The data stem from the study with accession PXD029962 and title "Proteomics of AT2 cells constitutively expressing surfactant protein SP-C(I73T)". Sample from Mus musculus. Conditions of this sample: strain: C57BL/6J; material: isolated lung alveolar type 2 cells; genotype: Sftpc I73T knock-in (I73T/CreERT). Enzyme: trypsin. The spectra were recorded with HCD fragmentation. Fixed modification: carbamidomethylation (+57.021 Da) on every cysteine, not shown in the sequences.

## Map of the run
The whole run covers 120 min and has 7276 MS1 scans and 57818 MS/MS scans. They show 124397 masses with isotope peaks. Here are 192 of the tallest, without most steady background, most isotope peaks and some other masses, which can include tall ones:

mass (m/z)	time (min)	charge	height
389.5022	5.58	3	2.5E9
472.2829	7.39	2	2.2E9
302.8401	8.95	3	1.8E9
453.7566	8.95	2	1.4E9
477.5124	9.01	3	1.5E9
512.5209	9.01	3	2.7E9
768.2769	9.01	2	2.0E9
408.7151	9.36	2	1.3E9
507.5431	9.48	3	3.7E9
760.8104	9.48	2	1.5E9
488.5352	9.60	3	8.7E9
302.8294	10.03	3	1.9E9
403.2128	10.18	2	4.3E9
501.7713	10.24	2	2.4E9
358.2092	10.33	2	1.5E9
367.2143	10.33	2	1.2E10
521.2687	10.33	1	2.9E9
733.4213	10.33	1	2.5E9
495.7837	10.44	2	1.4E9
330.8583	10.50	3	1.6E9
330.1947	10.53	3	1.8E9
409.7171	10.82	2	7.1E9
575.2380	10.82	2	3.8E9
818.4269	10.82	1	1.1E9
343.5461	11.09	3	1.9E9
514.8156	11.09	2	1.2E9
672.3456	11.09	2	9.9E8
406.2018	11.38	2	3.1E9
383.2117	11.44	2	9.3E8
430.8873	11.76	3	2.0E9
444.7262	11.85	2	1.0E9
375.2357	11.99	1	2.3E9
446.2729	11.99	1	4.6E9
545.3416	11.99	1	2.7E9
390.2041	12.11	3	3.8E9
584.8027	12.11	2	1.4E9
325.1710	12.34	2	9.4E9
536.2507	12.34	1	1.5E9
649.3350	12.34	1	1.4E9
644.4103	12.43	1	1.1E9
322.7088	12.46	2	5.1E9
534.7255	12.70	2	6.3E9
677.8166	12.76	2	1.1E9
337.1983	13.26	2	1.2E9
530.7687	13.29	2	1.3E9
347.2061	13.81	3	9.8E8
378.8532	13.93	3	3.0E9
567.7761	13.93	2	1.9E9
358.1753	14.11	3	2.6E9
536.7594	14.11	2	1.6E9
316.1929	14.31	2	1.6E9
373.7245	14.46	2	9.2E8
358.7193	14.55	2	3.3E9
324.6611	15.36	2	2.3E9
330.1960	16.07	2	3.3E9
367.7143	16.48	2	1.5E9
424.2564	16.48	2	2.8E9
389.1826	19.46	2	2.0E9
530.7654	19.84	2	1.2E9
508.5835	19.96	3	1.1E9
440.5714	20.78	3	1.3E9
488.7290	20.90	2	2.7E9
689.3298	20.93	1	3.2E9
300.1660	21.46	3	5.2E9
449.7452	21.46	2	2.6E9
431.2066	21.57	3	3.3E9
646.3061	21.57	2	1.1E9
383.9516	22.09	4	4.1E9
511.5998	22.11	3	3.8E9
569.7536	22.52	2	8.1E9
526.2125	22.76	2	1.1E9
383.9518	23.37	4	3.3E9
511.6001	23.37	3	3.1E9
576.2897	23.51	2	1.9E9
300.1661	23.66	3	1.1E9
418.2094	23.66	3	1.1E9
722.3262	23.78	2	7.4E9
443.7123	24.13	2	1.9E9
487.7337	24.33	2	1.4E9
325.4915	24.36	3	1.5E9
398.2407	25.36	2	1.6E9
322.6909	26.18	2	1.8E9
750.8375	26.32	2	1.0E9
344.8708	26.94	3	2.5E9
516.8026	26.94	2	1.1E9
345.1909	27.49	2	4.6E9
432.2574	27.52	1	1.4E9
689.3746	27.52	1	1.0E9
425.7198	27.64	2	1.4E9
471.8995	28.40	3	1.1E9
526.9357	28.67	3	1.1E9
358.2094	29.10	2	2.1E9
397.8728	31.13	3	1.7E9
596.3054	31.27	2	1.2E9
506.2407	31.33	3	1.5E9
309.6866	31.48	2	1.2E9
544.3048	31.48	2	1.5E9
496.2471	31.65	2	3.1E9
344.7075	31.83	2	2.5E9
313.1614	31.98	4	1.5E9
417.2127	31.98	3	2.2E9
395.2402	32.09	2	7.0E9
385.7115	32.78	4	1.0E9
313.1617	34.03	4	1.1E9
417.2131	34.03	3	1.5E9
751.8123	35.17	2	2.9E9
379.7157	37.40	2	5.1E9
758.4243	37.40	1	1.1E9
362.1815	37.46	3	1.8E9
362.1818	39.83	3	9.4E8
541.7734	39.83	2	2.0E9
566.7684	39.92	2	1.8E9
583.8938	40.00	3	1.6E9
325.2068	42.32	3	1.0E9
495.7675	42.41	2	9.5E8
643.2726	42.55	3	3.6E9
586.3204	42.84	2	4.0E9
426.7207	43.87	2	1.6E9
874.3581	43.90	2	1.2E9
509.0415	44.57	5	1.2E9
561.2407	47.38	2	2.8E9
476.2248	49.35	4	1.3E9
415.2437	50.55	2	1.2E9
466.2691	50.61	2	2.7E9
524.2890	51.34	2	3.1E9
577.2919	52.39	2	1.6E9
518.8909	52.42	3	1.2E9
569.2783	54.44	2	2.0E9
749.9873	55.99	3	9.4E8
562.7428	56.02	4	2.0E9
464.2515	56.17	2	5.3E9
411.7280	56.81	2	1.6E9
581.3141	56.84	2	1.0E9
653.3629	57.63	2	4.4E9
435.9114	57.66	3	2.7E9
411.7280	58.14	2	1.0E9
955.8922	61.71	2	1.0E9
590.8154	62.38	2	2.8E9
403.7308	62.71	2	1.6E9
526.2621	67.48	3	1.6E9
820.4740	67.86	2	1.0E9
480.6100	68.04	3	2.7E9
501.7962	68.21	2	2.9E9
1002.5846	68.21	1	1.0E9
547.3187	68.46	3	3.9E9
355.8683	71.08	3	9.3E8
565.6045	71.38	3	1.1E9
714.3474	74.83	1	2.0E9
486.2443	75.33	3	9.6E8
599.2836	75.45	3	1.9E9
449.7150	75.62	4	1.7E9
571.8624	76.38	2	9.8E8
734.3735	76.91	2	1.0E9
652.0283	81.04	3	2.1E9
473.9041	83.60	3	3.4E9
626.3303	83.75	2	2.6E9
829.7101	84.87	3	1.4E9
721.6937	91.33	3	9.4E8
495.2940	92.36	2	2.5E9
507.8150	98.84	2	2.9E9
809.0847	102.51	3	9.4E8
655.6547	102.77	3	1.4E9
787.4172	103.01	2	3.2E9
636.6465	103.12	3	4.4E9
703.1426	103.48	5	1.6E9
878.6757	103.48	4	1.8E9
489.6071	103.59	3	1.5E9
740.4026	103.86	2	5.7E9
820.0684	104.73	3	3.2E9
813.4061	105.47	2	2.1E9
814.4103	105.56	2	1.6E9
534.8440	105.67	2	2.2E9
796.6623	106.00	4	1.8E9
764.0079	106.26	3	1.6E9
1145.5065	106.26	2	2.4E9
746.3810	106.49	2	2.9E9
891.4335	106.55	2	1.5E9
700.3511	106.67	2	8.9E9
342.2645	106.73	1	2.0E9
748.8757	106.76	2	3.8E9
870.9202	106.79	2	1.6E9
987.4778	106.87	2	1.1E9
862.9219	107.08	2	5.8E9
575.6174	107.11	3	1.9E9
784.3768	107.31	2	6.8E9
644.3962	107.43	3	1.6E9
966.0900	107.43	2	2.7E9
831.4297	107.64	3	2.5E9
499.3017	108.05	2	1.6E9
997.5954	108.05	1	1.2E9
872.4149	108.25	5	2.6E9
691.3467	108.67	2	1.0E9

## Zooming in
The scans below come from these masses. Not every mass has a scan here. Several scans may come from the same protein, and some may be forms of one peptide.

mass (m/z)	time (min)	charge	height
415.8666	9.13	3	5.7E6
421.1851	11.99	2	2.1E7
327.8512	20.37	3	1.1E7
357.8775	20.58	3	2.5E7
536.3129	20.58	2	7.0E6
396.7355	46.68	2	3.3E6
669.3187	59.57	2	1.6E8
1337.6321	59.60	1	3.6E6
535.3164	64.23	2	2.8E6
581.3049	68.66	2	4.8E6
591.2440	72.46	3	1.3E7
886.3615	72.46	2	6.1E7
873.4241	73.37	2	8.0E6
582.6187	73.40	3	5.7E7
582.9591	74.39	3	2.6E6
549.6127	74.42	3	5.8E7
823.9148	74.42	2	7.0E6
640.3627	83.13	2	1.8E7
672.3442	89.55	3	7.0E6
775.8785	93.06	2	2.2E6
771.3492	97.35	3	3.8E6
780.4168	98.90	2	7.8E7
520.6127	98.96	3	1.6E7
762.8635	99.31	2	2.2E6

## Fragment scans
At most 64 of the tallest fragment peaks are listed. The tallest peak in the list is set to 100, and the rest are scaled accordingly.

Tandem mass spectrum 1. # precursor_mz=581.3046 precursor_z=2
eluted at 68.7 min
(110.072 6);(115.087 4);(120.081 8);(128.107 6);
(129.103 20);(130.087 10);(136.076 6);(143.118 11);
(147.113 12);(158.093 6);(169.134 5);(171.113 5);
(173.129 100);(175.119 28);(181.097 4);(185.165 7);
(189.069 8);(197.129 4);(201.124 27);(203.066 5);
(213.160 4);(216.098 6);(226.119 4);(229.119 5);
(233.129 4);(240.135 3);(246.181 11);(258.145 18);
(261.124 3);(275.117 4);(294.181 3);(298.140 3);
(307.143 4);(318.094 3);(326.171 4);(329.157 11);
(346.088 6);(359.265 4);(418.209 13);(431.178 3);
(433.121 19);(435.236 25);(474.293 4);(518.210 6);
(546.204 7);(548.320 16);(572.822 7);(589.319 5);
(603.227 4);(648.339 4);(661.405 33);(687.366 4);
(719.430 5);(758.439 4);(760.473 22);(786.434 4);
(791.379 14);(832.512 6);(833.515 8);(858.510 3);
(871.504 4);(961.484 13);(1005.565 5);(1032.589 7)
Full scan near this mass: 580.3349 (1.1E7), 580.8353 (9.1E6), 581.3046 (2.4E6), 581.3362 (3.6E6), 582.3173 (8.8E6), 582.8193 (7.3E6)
Match: SLGLSDDDIVK
Est. probability: 99%
Protein: Leucine--tRNA ligase, cytoplasmic (Lars1, Q8BMJ2)
Assigned peaks:
- y1-H2O, 129.103
- y1-NH3, 130.087
- y1, 147.113
- a2, 173.129
- b2, 201.124
- b3-H2O, 240.135
- y2, 246.181
- b3, 258.145
- internal-SDD, 318.094
- internal-DDD, 346.088
- y3, 359.265
- internal-LSDD, 431.178
- internal-SDDD, 433.121
- y4, 474.293
- y5, 589.319
- y7, 791.379
- y9, 961.484

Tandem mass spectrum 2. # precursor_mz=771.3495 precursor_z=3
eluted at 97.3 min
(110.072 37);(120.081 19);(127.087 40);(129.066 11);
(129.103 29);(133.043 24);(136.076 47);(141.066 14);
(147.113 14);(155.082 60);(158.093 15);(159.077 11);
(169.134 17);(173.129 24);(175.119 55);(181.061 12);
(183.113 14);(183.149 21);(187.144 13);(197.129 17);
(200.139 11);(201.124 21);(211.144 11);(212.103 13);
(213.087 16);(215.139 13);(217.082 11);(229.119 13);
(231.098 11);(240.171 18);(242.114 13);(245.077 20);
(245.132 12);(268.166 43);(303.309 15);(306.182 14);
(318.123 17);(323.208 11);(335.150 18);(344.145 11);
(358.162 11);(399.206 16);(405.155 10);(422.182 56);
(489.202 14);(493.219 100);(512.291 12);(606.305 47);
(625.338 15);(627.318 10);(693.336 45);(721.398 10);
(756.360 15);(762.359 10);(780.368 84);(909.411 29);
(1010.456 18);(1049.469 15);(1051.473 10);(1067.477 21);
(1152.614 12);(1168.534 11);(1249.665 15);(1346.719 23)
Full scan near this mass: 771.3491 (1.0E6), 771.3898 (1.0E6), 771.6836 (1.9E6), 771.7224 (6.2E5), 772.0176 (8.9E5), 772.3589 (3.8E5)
Match: GPIMLDEVECTGTESSLASCR
Est. probability: 99%
Protein: Galectin-3-binding protein (Lgals3bp, Q07797)
Assigned peaks:
- a2, 127.087
- immonium C(cam), 133.043
- internal-TG-H2O, 141.066
- b2, 155.082
- y1-NH3, 158.093
- internal-TG, 159.077
- internal-SL-CO, 173.129
- y1, 175.119
- internal-SL-H2O, 183.113
- internal-PI-CO, 183.149
- internal-SL, 201.124
- internal-PI, 211.144
- internal-TE-H2O, 213.087
- internal-ES, 217.082
- internal-LD, 229.119
- internal-TE, 231.098
- a3, 240.171
- internal-DE, 245.077
- internal-IM, 245.132
- b3, 268.166
- y2-NH3, 318.123
- y2, 335.150
- internal-DEV, 344.145
- internal-LDE, 358.162
- b4, 399.206
- y3-NH3, 405.155
- y3, 422.182
- internal-MLDE, 489.202
- y4, 493.219
- b5, 512.291
- y5, 606.305
- b6, 627.318
- y6, 693.336
- b7, 756.360
- y7-H2O, 762.359
- y7, 780.368
- y8, 909.411
- y9, 1010.456
- y10-H2O, 1049.469
- y10, 1067.477
- y11, 1168.534

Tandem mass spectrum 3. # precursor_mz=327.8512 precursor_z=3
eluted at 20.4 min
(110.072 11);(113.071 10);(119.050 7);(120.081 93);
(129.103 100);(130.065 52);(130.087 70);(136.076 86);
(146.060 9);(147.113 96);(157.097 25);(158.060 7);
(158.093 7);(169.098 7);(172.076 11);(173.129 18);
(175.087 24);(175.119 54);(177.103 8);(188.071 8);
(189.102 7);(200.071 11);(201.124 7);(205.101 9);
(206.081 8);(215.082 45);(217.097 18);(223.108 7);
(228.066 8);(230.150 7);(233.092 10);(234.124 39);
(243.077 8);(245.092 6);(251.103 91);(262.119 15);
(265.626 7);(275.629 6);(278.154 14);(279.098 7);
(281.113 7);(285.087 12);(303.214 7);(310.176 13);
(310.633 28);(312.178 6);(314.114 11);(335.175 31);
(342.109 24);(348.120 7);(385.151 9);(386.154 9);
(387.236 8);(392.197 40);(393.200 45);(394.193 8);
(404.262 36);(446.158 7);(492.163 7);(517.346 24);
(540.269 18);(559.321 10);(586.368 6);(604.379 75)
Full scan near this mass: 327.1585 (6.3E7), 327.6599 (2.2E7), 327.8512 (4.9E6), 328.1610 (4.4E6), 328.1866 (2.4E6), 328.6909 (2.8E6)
Match: VDYSITKR
Est. probability: 99%
Protein: Transformer-2 protein homolog alpha (Tra2a, Q6PFR5)
Assigned peaks:
- immonium Y, 136.076
- y1-NH3, 158.093
- y1, 175.119
- y2, 303.214
- y3-NH3, 387.236
- y3, 404.262
- y4, 517.346
- y5-H2O, 586.368
- y5, 604.379

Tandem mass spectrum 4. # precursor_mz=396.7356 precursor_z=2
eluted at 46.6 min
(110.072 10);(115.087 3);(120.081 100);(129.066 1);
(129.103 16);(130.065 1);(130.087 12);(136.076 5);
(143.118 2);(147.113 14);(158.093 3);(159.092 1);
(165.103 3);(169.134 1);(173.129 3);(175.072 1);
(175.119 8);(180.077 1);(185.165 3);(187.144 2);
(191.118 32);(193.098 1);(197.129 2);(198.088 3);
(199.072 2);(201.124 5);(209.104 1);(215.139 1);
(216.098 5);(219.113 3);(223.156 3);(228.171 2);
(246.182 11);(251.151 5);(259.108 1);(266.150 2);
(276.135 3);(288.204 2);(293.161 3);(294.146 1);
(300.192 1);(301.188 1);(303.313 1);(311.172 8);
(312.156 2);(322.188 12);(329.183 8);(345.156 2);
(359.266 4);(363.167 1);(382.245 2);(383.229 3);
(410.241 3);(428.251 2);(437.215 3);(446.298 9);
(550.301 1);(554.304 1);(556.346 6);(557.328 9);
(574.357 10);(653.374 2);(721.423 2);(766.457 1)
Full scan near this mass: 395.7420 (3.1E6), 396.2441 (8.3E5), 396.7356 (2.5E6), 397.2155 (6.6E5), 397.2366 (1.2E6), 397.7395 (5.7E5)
Match: AFQSLVK
Est. probability: 99%
Protein: Deoxyribonuclease-2-alpha (Dnase2, P56542)
Assigned peaks:
- immonium F, 120.081
- y1-H2O, 129.103
- y1-NH3, 130.087
- y1, 147.113
- internal-SL-CO, 173.129
- a2, 191.118
- internal-QS-H2O, 198.088
- internal-SL, 201.124
- y4-NH3++, 215.139
- internal-QS, 216.098
- b2, 219.113
- y2-H2O, 228.171
- y2, 246.182
- internal-FQ, 276.135
- internal-SLV, 300.192
- internal-QSL-H2O, 311.172
- internal-QSL, 329.183
- internal-FQS-H2O, 345.156
- y3, 359.266
- internal-FQS, 363.167
- internal-QSLV, 428.251
- y4, 446.298
- y5-H2O, 556.346
- y5-NH3, 557.328
- y5, 574.357
- y6, 721.423

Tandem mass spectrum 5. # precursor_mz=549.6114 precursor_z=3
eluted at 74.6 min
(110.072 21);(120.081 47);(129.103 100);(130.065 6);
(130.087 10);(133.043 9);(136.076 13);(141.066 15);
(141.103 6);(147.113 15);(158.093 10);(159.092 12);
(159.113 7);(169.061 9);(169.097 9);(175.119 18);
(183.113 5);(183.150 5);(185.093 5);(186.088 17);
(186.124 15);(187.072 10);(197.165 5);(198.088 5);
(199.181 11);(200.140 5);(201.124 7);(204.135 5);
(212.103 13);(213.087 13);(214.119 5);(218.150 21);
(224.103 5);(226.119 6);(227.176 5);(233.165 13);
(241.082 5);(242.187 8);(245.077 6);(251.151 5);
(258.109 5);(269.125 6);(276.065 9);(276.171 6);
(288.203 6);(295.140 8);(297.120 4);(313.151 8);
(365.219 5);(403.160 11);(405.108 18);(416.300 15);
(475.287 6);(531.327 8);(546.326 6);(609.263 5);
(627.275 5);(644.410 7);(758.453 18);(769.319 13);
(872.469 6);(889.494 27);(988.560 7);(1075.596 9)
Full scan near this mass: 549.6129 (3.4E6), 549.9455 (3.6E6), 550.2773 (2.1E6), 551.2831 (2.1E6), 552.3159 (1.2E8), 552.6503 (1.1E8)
Match: ANAGEESVMNLDKLR
Est. probability: 99%
Protein: Succinate dehydrogenase [ubiquinone] flavoprotein subunit, mitochondrial (Sdha, Q8K2B3)
Assigned peaks:
- a2, 158.093
- b2-NH3, 169.061
- y1, 175.119
- b2, 186.088
- y3-NH3++, 200.140
- internal-AGE, 258.109
- y2, 288.203
- b4-NH3, 297.120
- y3, 416.300
- y4, 531.327
- y5, 644.410
- y6, 758.453
- y7-NH3, 872.469
- y7, 889.494
- y8, 988.560
- y9, 1075.596

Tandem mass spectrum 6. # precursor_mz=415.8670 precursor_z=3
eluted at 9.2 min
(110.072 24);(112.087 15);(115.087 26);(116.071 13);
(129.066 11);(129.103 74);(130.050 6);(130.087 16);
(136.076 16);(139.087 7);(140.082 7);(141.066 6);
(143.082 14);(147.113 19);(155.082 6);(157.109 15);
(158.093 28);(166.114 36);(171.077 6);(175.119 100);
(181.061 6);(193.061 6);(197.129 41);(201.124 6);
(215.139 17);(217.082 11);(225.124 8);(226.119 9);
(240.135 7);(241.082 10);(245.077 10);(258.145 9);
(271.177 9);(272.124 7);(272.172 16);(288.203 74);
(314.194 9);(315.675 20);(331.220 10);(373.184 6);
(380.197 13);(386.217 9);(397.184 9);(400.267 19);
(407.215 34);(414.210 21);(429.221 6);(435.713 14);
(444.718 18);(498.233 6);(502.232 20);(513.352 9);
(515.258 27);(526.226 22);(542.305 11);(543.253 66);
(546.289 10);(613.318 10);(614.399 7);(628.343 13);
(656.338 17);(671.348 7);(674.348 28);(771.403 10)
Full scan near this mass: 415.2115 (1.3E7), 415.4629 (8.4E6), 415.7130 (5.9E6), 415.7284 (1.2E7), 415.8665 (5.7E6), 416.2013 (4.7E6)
Match: ELDEEGNQRR
Est. probability: 99%
Protein: Rho-associated protein kinase 1 (Rock1, P70335)
Assigned peaks:
- immonium R-NH3, 112.087
- y1-H2O, 157.109
- y1-NH3, 158.093
- y2++, 166.114
- y1, 175.119
- a2, 215.139
- b2-H2O, 225.124
- y2-NH3, 314.194
- y5++, 315.675
- y2, 331.220
- y6++, 380.197
- y7-H2O++, 435.713
- y7++, 444.718
- y8++, 502.232
- y5-NH3, 613.318

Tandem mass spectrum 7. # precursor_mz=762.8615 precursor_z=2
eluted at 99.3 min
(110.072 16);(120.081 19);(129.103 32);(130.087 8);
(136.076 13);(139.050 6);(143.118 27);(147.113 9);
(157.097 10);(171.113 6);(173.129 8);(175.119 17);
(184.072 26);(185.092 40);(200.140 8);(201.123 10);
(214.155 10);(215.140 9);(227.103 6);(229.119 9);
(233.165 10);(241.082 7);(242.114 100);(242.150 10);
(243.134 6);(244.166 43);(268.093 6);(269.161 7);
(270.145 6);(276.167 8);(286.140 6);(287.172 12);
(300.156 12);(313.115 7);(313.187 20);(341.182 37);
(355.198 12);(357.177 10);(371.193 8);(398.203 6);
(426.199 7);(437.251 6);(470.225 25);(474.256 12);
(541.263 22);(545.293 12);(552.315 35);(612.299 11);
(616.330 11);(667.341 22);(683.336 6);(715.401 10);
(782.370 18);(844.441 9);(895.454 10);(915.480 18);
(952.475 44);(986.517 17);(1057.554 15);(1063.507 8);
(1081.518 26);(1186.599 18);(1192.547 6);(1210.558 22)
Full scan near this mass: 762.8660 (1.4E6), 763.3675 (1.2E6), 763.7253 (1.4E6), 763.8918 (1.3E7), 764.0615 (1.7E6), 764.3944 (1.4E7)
Match: GSGLEEGLDDYLTR
Est. probability: 99%
Protein: Centrosomal protein of 120 kDa (Cep120, Q7TSG1)
Assigned peaks:
- immonium Y, 136.076
- y1, 175.119
- b3-H2O, 184.072
- y2, 276.167
- internal-GLD, 286.140
- internal-GLE, 300.156
- b5-H2O, 426.199
- y9++, 541.263
- y4, 552.315
- y5, 667.341
- y6, 782.370
- y7, 895.454
- y8, 952.475
- y9-H2O, 1063.507
- y9, 1081.518
- y10-H2O, 1192.547
- y10, 1210.558

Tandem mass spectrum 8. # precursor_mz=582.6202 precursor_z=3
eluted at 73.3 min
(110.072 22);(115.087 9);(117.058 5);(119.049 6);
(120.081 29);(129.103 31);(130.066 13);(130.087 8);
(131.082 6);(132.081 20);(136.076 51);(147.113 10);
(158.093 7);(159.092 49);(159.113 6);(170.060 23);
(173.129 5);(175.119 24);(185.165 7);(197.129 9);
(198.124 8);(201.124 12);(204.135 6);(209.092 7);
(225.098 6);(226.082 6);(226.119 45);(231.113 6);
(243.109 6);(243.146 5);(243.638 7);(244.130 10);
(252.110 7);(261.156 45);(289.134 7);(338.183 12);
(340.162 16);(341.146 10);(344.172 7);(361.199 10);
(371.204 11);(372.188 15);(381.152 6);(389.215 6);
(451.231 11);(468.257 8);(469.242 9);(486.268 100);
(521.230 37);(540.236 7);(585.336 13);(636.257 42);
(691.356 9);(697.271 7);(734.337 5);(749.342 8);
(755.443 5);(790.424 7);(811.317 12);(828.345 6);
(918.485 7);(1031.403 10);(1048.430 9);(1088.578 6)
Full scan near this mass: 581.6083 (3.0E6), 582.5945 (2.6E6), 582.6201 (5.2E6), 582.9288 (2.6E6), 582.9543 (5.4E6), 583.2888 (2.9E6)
Match: WFNHENYGLVPQNK
Est. probability: 99%
Protein: Dimethylaniline monooxygenase [N-oxide-forming] 2 (Fmo2, Q8K2I3)
Assigned peaks:
- immonium H, 110.072
- immonium F, 120.081
- y1-H2O, 129.103
- y1-NH3, 130.087
- y2++, 131.082
- immonium Y, 136.076
- y1, 147.113
- immonium W, 159.092
- internal-VP, 197.129
- internal-PQ-CO, 198.124
- internal-PQ, 226.119
- internal-QN, 243.109
- y2-H2O, 243.146
- y4++, 243.638
- y2-NH3, 244.130
- internal-NH, 252.110
- y2, 261.156
- internal-PQN, 340.162
- y3-H2O, 371.204
- y3-NH3, 372.188
- internal-NHE, 381.152
- y3, 389.215
- y4-H2O, 468.257
- y4-NH3, 469.242
- y4, 486.268
- y5, 585.336
- b5-NH3, 697.271
- y7, 755.443
- b6-NH3, 811.317
- b6, 828.345
- b8-NH3, 1031.403
- b8, 1048.430

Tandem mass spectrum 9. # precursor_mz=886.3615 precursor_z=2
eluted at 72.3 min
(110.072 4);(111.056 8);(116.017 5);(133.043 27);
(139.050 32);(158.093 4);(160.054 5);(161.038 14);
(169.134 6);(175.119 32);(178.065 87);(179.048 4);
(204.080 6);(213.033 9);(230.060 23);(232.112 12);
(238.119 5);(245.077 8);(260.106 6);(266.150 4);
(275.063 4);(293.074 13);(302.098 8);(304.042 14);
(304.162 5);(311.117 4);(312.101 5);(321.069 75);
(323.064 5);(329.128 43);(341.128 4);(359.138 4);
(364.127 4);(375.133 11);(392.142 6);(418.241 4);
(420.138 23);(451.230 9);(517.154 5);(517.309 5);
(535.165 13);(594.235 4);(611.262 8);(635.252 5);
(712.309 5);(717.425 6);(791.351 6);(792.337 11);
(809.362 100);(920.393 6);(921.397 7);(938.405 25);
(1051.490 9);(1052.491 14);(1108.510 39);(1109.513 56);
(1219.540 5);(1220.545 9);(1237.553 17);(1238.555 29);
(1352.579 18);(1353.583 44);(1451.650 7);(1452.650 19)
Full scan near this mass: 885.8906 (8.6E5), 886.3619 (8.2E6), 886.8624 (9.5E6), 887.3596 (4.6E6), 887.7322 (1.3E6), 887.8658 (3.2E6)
Match: CCVDEGLEPTCFER
Est. probability: 99%
Protein: Dimethylaniline monooxygenase [N-oxide-forming] 2 (Fmo2, Q8K2I3)
Assigned peaks:
- a1, 133.043
- y1-NH3, 158.093
- y1, 175.119
- internal-CV-CO, 232.112
- internal-DE, 245.077
- internal-CV, 260.106
- a2, 293.074
- internal-DEG, 302.098
- y2, 304.162
- b2, 321.069
- internal-PTC-H2O, 341.128
- internal-PTC, 359.138
- internal-CVD, 375.133
- a3, 392.142
- b3, 420.138
- y3, 451.230
- b4-H2O, 517.154
- b4, 535.165
- y4-NH3, 594.235
- y4, 611.262
- internal-PTCFE, 635.252
- y5, 712.309
- y6-H2O, 791.351
- y6-NH3, 792.337
- y6, 809.362
- y7-H2O, 920.393
- y7-H2O isotope, 921.397
- y7, 938.405
- y8, 1051.490
- y9, 1108.510
- y10-H2O, 1219.540
- y10, 1237.553
- y11, 1352.579
- y12, 1451.650

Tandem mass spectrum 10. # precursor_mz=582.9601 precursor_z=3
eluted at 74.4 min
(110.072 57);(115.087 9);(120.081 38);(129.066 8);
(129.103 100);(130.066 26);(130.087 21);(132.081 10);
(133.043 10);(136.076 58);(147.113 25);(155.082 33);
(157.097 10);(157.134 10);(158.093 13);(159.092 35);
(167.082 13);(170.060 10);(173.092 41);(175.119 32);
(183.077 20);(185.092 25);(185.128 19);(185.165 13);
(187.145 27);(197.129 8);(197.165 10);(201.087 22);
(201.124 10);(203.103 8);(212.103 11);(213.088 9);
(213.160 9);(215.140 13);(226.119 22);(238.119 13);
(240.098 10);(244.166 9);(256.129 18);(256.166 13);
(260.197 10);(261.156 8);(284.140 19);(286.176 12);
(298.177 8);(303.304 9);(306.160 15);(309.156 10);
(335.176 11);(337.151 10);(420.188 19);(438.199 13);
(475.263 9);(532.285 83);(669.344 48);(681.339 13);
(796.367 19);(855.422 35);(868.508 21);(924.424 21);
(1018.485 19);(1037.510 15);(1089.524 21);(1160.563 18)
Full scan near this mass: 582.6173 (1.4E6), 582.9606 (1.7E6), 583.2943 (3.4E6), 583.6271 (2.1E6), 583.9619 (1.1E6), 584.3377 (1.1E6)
Match: EAATTIAAYWHGTQAR
Est. probability: 99%
Protein: Unconventional myosin-Ib (Myo1b, P46735)
Assigned peaks:
- immonium H, 110.072
- immonium Y, 136.076
- y1-NH3, 158.093
- immonium W, 159.092
- a2, 173.092
- y1, 175.119
- b2-H2O, 183.077
- b2, 201.087
- internal-IAA, 256.166
- internal-TIA, 286.176
- y6++, 335.176
- y4, 475.263
- y5, 532.285
- y6, 669.344
- y7, 855.422
- y8, 1018.485
- y9, 1089.524
- y10, 1160.563

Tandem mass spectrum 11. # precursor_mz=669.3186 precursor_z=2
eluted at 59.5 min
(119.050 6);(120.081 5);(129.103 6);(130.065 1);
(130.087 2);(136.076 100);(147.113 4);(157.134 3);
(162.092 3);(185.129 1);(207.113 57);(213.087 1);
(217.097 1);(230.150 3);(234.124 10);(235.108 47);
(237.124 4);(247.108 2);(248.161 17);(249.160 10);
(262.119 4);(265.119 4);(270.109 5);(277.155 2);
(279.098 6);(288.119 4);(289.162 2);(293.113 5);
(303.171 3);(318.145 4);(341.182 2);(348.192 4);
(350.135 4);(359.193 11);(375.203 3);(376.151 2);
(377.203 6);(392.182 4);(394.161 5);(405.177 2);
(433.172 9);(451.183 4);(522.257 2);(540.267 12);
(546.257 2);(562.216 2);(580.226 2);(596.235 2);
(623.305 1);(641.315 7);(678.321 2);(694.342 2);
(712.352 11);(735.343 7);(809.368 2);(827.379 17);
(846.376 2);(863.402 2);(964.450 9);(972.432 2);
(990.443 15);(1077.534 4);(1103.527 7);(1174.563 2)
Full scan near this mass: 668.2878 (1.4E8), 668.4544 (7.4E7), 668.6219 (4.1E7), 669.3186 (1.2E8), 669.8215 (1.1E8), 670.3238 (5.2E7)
Match: YALYDATYETK
Est. probability: 99%
Protein: Cofilin-1 (Cfl1, P18760) (or a close relative)
Assigned peaks:
- y1-H2O, 129.103
- y1-NH3, 130.087
- immonium Y, 136.076
- y1, 147.113
- internal-AL-CO, 157.134
- internal-AL, 185.129
- a2, 207.113
- b2-H2O, 217.097
- y2-H2O, 230.150
- b2, 235.108
- internal-TY-CO, 237.124
- internal-TY-H2O, 247.108
- y2, 248.161
- internal-LY-CO, 249.160
- internal-TY, 265.119
- internal-DAT-H2O, 270.109
- internal-LY, 277.155
- internal-YD, 279.098
- internal-DAT, 288.119
- internal-YE, 293.113
- b3, 348.192
- internal-YDA, 350.135
- y3-H2O, 359.193
- internal-TYE-H2O, 376.151
- y3, 377.203
- internal-LYD, 392.182
- internal-TYE, 394.161
- internal-YDAT, 451.183
- y4-H2O, 522.257
- y4, 540.267
- y5-H2O, 623.305
- y5, 641.315
- y6-H2O, 694.342
- y6, 712.352
- y7-H2O, 809.368
- y7, 827.379
- y8-H2O, 972.432
- y8, 990.443
- y9, 1103.527
- y10, 1174.563

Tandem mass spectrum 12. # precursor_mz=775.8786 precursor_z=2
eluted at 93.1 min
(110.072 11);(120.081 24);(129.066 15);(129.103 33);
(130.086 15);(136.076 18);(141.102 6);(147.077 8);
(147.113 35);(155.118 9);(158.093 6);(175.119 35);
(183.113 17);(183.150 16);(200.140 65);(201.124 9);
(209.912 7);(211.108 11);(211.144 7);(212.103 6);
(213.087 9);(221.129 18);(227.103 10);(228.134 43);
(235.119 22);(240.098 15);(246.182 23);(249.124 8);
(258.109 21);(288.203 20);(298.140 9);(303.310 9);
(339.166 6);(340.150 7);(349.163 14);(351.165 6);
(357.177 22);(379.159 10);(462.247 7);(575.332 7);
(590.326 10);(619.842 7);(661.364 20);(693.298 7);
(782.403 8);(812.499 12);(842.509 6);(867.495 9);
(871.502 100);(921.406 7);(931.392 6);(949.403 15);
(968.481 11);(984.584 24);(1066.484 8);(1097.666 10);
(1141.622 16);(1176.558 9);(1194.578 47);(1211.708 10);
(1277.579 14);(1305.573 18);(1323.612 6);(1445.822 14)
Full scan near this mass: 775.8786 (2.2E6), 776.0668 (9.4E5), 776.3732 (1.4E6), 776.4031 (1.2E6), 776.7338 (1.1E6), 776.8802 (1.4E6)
Match: NLEPEWAAAATEVK with a sodium ion in place of a proton (+21.982 Da); the site is not settled
Est. probability: 40%
Could also be: none of these (60%)
Protein: Protein disulfide-isomerase A6 (Pdia6, Q922R8), if the peptide is right
Assigned peaks:
- y1-H2O, 129.103
- y1-NH3, 130.086
- y1, 147.113
- a2, 200.140
- b2-NH3, 211.108
- b2, 228.134
- y2, 246.182
- b3-H2O, 339.166
- b3-NH3, 340.150
- b3, 357.177
- y8, 782.403
- y9, 968.481
- y11-H2O, 1176.558
- y11, 1194.578
- a12, 1277.579
- b12, 1305.573
- y12, 1323.612

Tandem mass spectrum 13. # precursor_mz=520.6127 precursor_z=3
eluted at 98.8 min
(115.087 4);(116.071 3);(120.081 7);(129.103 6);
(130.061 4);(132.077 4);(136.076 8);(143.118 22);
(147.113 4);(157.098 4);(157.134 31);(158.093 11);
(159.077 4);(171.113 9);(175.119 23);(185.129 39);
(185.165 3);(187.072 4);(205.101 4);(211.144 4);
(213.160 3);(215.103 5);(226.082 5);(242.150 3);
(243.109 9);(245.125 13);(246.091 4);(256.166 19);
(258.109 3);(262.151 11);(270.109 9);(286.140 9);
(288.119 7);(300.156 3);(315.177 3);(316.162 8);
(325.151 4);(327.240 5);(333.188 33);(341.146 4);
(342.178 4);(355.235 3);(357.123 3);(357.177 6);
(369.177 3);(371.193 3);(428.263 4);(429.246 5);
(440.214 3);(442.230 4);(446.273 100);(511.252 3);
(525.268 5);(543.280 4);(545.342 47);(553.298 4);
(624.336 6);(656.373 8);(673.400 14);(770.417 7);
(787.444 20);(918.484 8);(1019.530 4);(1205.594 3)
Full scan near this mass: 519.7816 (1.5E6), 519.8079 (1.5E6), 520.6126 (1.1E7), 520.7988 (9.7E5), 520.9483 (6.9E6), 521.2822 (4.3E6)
Match: LAAVDATMNQVLASR
Est. probability: 99%
Protein: a variant or close relative of Protein disulfide-isomerase A6 (Pdia6, Q922R8)
Assigned peaks:
- internal-AV-CO, 143.118
- a2, 157.134
- y1-NH3, 158.093
- internal-AS, 159.077
- internal-AV, 171.113
- y1, 175.119
- b2, 185.129
- internal-VL-CO, 185.165
- internal-DA, 187.072
- internal-VL, 213.160
- internal-VD, 215.103
- internal-AAV, 242.150
- internal-NQ, 243.109
- y2-NH3, 245.125
- internal-MN, 246.091
- b3, 256.166
- y2, 262.151
- internal-DAT-H2O, 270.109
- internal-AVD, 286.140
- internal-DAT, 288.119
- y3-H2O, 315.177
- y3-NH3, 316.162
- a4, 327.240
- y3, 333.188
- internal-NQV, 342.178
- b4, 355.235
- internal-AAVD, 357.177
- y4-H2O, 428.263
- y4-NH3, 429.246
- y4, 446.273
- y5, 545.342
- b7-H2O, 624.336
- y6-NH3, 656.373
- y6, 673.400
- y7-NH3, 770.417
- y7, 787.444
- y8, 918.484
- y9, 1019.530
- y11, 1205.594

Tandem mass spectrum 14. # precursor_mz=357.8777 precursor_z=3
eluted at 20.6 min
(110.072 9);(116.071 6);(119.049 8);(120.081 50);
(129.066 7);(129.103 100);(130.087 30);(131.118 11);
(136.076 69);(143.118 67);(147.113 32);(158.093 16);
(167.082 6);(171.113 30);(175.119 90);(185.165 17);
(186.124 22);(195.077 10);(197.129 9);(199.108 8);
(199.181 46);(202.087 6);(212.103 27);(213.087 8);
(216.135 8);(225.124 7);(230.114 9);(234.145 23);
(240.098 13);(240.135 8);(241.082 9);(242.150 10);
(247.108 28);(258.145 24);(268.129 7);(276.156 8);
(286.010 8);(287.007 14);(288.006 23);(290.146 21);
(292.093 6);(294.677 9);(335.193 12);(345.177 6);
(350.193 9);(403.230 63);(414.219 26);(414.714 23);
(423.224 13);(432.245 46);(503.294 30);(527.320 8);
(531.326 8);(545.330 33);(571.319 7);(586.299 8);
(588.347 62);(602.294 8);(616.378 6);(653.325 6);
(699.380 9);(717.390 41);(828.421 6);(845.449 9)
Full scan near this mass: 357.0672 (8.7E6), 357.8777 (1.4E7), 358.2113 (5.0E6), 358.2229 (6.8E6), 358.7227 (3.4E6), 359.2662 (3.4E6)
Match: LIQEGKLDR
Est. probability: 99%
Protein: NADH dehydrogenase [ubiquinone] 1 beta subcomplex subunit 4 (Ndufb4, Q9CQC7)
Assigned peaks:
- y1-NH3, 158.093
- y1, 175.119
- a2, 199.181
- y2, 290.146
- y5++, 294.677
- y6-H2O++, 350.193
- y3, 403.230
- y7-H2O++, 414.219
- y7-NH3++, 414.714
- y7++, 423.224
- y4, 531.326
- y5-NH3, 571.319
- y5, 588.347
- y6-H2O, 699.380
- y6, 717.390
- y7-NH3, 828.421
- y7, 845.449

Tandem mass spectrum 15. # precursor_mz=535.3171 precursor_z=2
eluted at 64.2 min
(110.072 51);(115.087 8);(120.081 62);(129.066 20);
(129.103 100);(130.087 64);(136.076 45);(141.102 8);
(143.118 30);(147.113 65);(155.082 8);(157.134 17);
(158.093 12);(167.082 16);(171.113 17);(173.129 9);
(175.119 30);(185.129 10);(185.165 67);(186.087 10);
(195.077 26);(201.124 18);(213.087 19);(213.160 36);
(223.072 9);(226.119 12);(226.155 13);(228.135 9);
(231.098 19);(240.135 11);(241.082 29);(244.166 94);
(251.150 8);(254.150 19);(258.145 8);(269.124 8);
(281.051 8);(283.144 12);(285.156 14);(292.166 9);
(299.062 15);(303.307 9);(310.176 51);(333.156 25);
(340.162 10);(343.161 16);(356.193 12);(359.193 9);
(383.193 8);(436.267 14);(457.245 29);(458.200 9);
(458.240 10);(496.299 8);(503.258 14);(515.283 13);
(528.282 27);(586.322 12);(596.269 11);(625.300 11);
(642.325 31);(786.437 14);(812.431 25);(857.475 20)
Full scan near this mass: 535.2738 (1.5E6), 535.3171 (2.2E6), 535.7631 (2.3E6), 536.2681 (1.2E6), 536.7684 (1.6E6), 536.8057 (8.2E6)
Match: VLASLAGVDPK
Est. probability: 99%
Protein: Centrosomal protein of 120 kDa (Cep120, Q7TSG1)
Assigned peaks:
- y1-H2O, 129.103
- y1-NH3, 130.087
- y1, 147.113
- a2, 185.165
- b2, 213.160
- y2-H2O, 226.155
- internal-AGV, 228.135
- y2, 244.166
- y5++, 258.145
- internal-AGVD, 343.161
- y3, 359.193
- y5, 515.283
- y6, 586.322
- y8, 786.437
- y9, 857.475

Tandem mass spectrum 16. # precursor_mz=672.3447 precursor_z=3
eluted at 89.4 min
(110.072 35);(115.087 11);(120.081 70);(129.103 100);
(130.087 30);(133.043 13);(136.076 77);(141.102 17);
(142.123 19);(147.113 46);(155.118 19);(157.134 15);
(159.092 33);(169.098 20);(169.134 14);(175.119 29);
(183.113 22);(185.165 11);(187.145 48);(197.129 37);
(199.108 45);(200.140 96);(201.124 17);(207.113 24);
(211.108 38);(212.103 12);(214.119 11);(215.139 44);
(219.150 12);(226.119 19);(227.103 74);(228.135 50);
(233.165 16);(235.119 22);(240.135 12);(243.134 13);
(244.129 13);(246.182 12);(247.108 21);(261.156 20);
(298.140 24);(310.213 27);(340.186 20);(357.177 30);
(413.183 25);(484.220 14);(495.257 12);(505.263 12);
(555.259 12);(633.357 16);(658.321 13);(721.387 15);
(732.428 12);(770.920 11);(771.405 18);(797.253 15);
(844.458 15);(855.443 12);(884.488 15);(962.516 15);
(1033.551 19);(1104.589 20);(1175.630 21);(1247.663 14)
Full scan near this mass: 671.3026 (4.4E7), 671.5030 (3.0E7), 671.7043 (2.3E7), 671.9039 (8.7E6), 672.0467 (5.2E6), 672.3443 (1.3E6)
Match: NLEPEWAAAATEVKEQTK
Est. probability: 99%
Protein: Protein disulfide-isomerase A6 (Pdia6, Q922R8)
Assigned peaks:
- y1-H2O, 129.103
- y1-NH3, 130.087
- y1, 147.113
- immonium W, 159.092
- a2, 200.140
- b2-NH3, 211.108
- internal-AAA, 214.119
- b2, 228.135
- y4-H2O++, 244.129
- internal-LEP, 340.186
- b3, 357.177
- internal-PEW, 413.183
- internal-PEWA, 484.220
- y4, 505.263
- internal-PEWAA, 555.259
- y5, 633.357
- y6, 732.428
- y8, 962.516
- y9, 1033.551
- y10, 1104.589
- y11, 1175.630

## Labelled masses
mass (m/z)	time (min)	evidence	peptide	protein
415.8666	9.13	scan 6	ELDEEGNQRR	Rock1
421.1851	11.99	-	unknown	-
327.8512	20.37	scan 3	VDYSITKR	Tra2a
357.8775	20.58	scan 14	LIQEGKLDR	Ndufb4
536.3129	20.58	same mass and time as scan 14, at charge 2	LIQEGKLDR	Ndufb4
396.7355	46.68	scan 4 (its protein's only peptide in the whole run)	AFQSLVK	Dnase2 (rests on one peptide)
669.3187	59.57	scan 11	YALYDATYETK	Cfl1 (or a close relative)
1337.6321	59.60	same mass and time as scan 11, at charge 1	YALYDATYETK	Cfl1 (or a close relative)
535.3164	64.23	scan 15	VLASLAGVDPK	Cep120
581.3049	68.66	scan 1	SLGLSDDDIVK	Lars1
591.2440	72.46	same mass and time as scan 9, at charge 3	CCVDEGLEPTCFER	Fmo2
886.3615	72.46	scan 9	CCVDEGLEPTCFER	Fmo2
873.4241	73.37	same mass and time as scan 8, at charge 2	WFNHENYGLVPQNK	Fmo2
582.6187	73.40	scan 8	WFNHENYGLVPQNK	Fmo2
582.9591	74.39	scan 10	EAATTIAAYWHGTQAR	Myo1b
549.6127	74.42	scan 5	ANAGEESVMNLDKLR	Sdha
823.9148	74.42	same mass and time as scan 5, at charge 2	ANAGEESVMNLDKLR	Sdha
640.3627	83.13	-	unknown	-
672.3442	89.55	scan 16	NLEPEWAAAATEVKEQTK	Pdia6
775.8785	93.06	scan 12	NLEPEWAAAATEVK and a sodium ion in place of a proton (+21.982 Da), position not fixed by the fragments (only a guess)	Pdia6, if the peptide is right
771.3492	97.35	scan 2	GPIMLDEVECTGTESSLASCR	Lgals3bp
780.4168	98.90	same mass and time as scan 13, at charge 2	LAAVDATMNQVLASR	a variant or close relative of Pdia6
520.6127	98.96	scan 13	LAAVDATMNQVLASR	a variant or close relative of Pdia6
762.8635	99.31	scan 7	GSGLEEGLDDYLTR	Cep120

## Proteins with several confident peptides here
- Scans 7 and 15: 2 peptides of Centrosomal protein of 120 kDa (Cep120, Q7TSG1). These scans cover residues 155-165 and 937-950 of its 988 residues.
- Scans 8 and 9: 2 peptides of Dimethylaniline monooxygenase [N-oxide-forming] 2 (Fmo2, Q8K2I3). These scans cover residues 20-33 and 263-276 of its 535 residues.
- Scans 13 and 16: 2 peptides of Protein disulfide-isomerase A6 (Pdia6, Q922R8) or of its close relatives. Scan 12 may belong here too.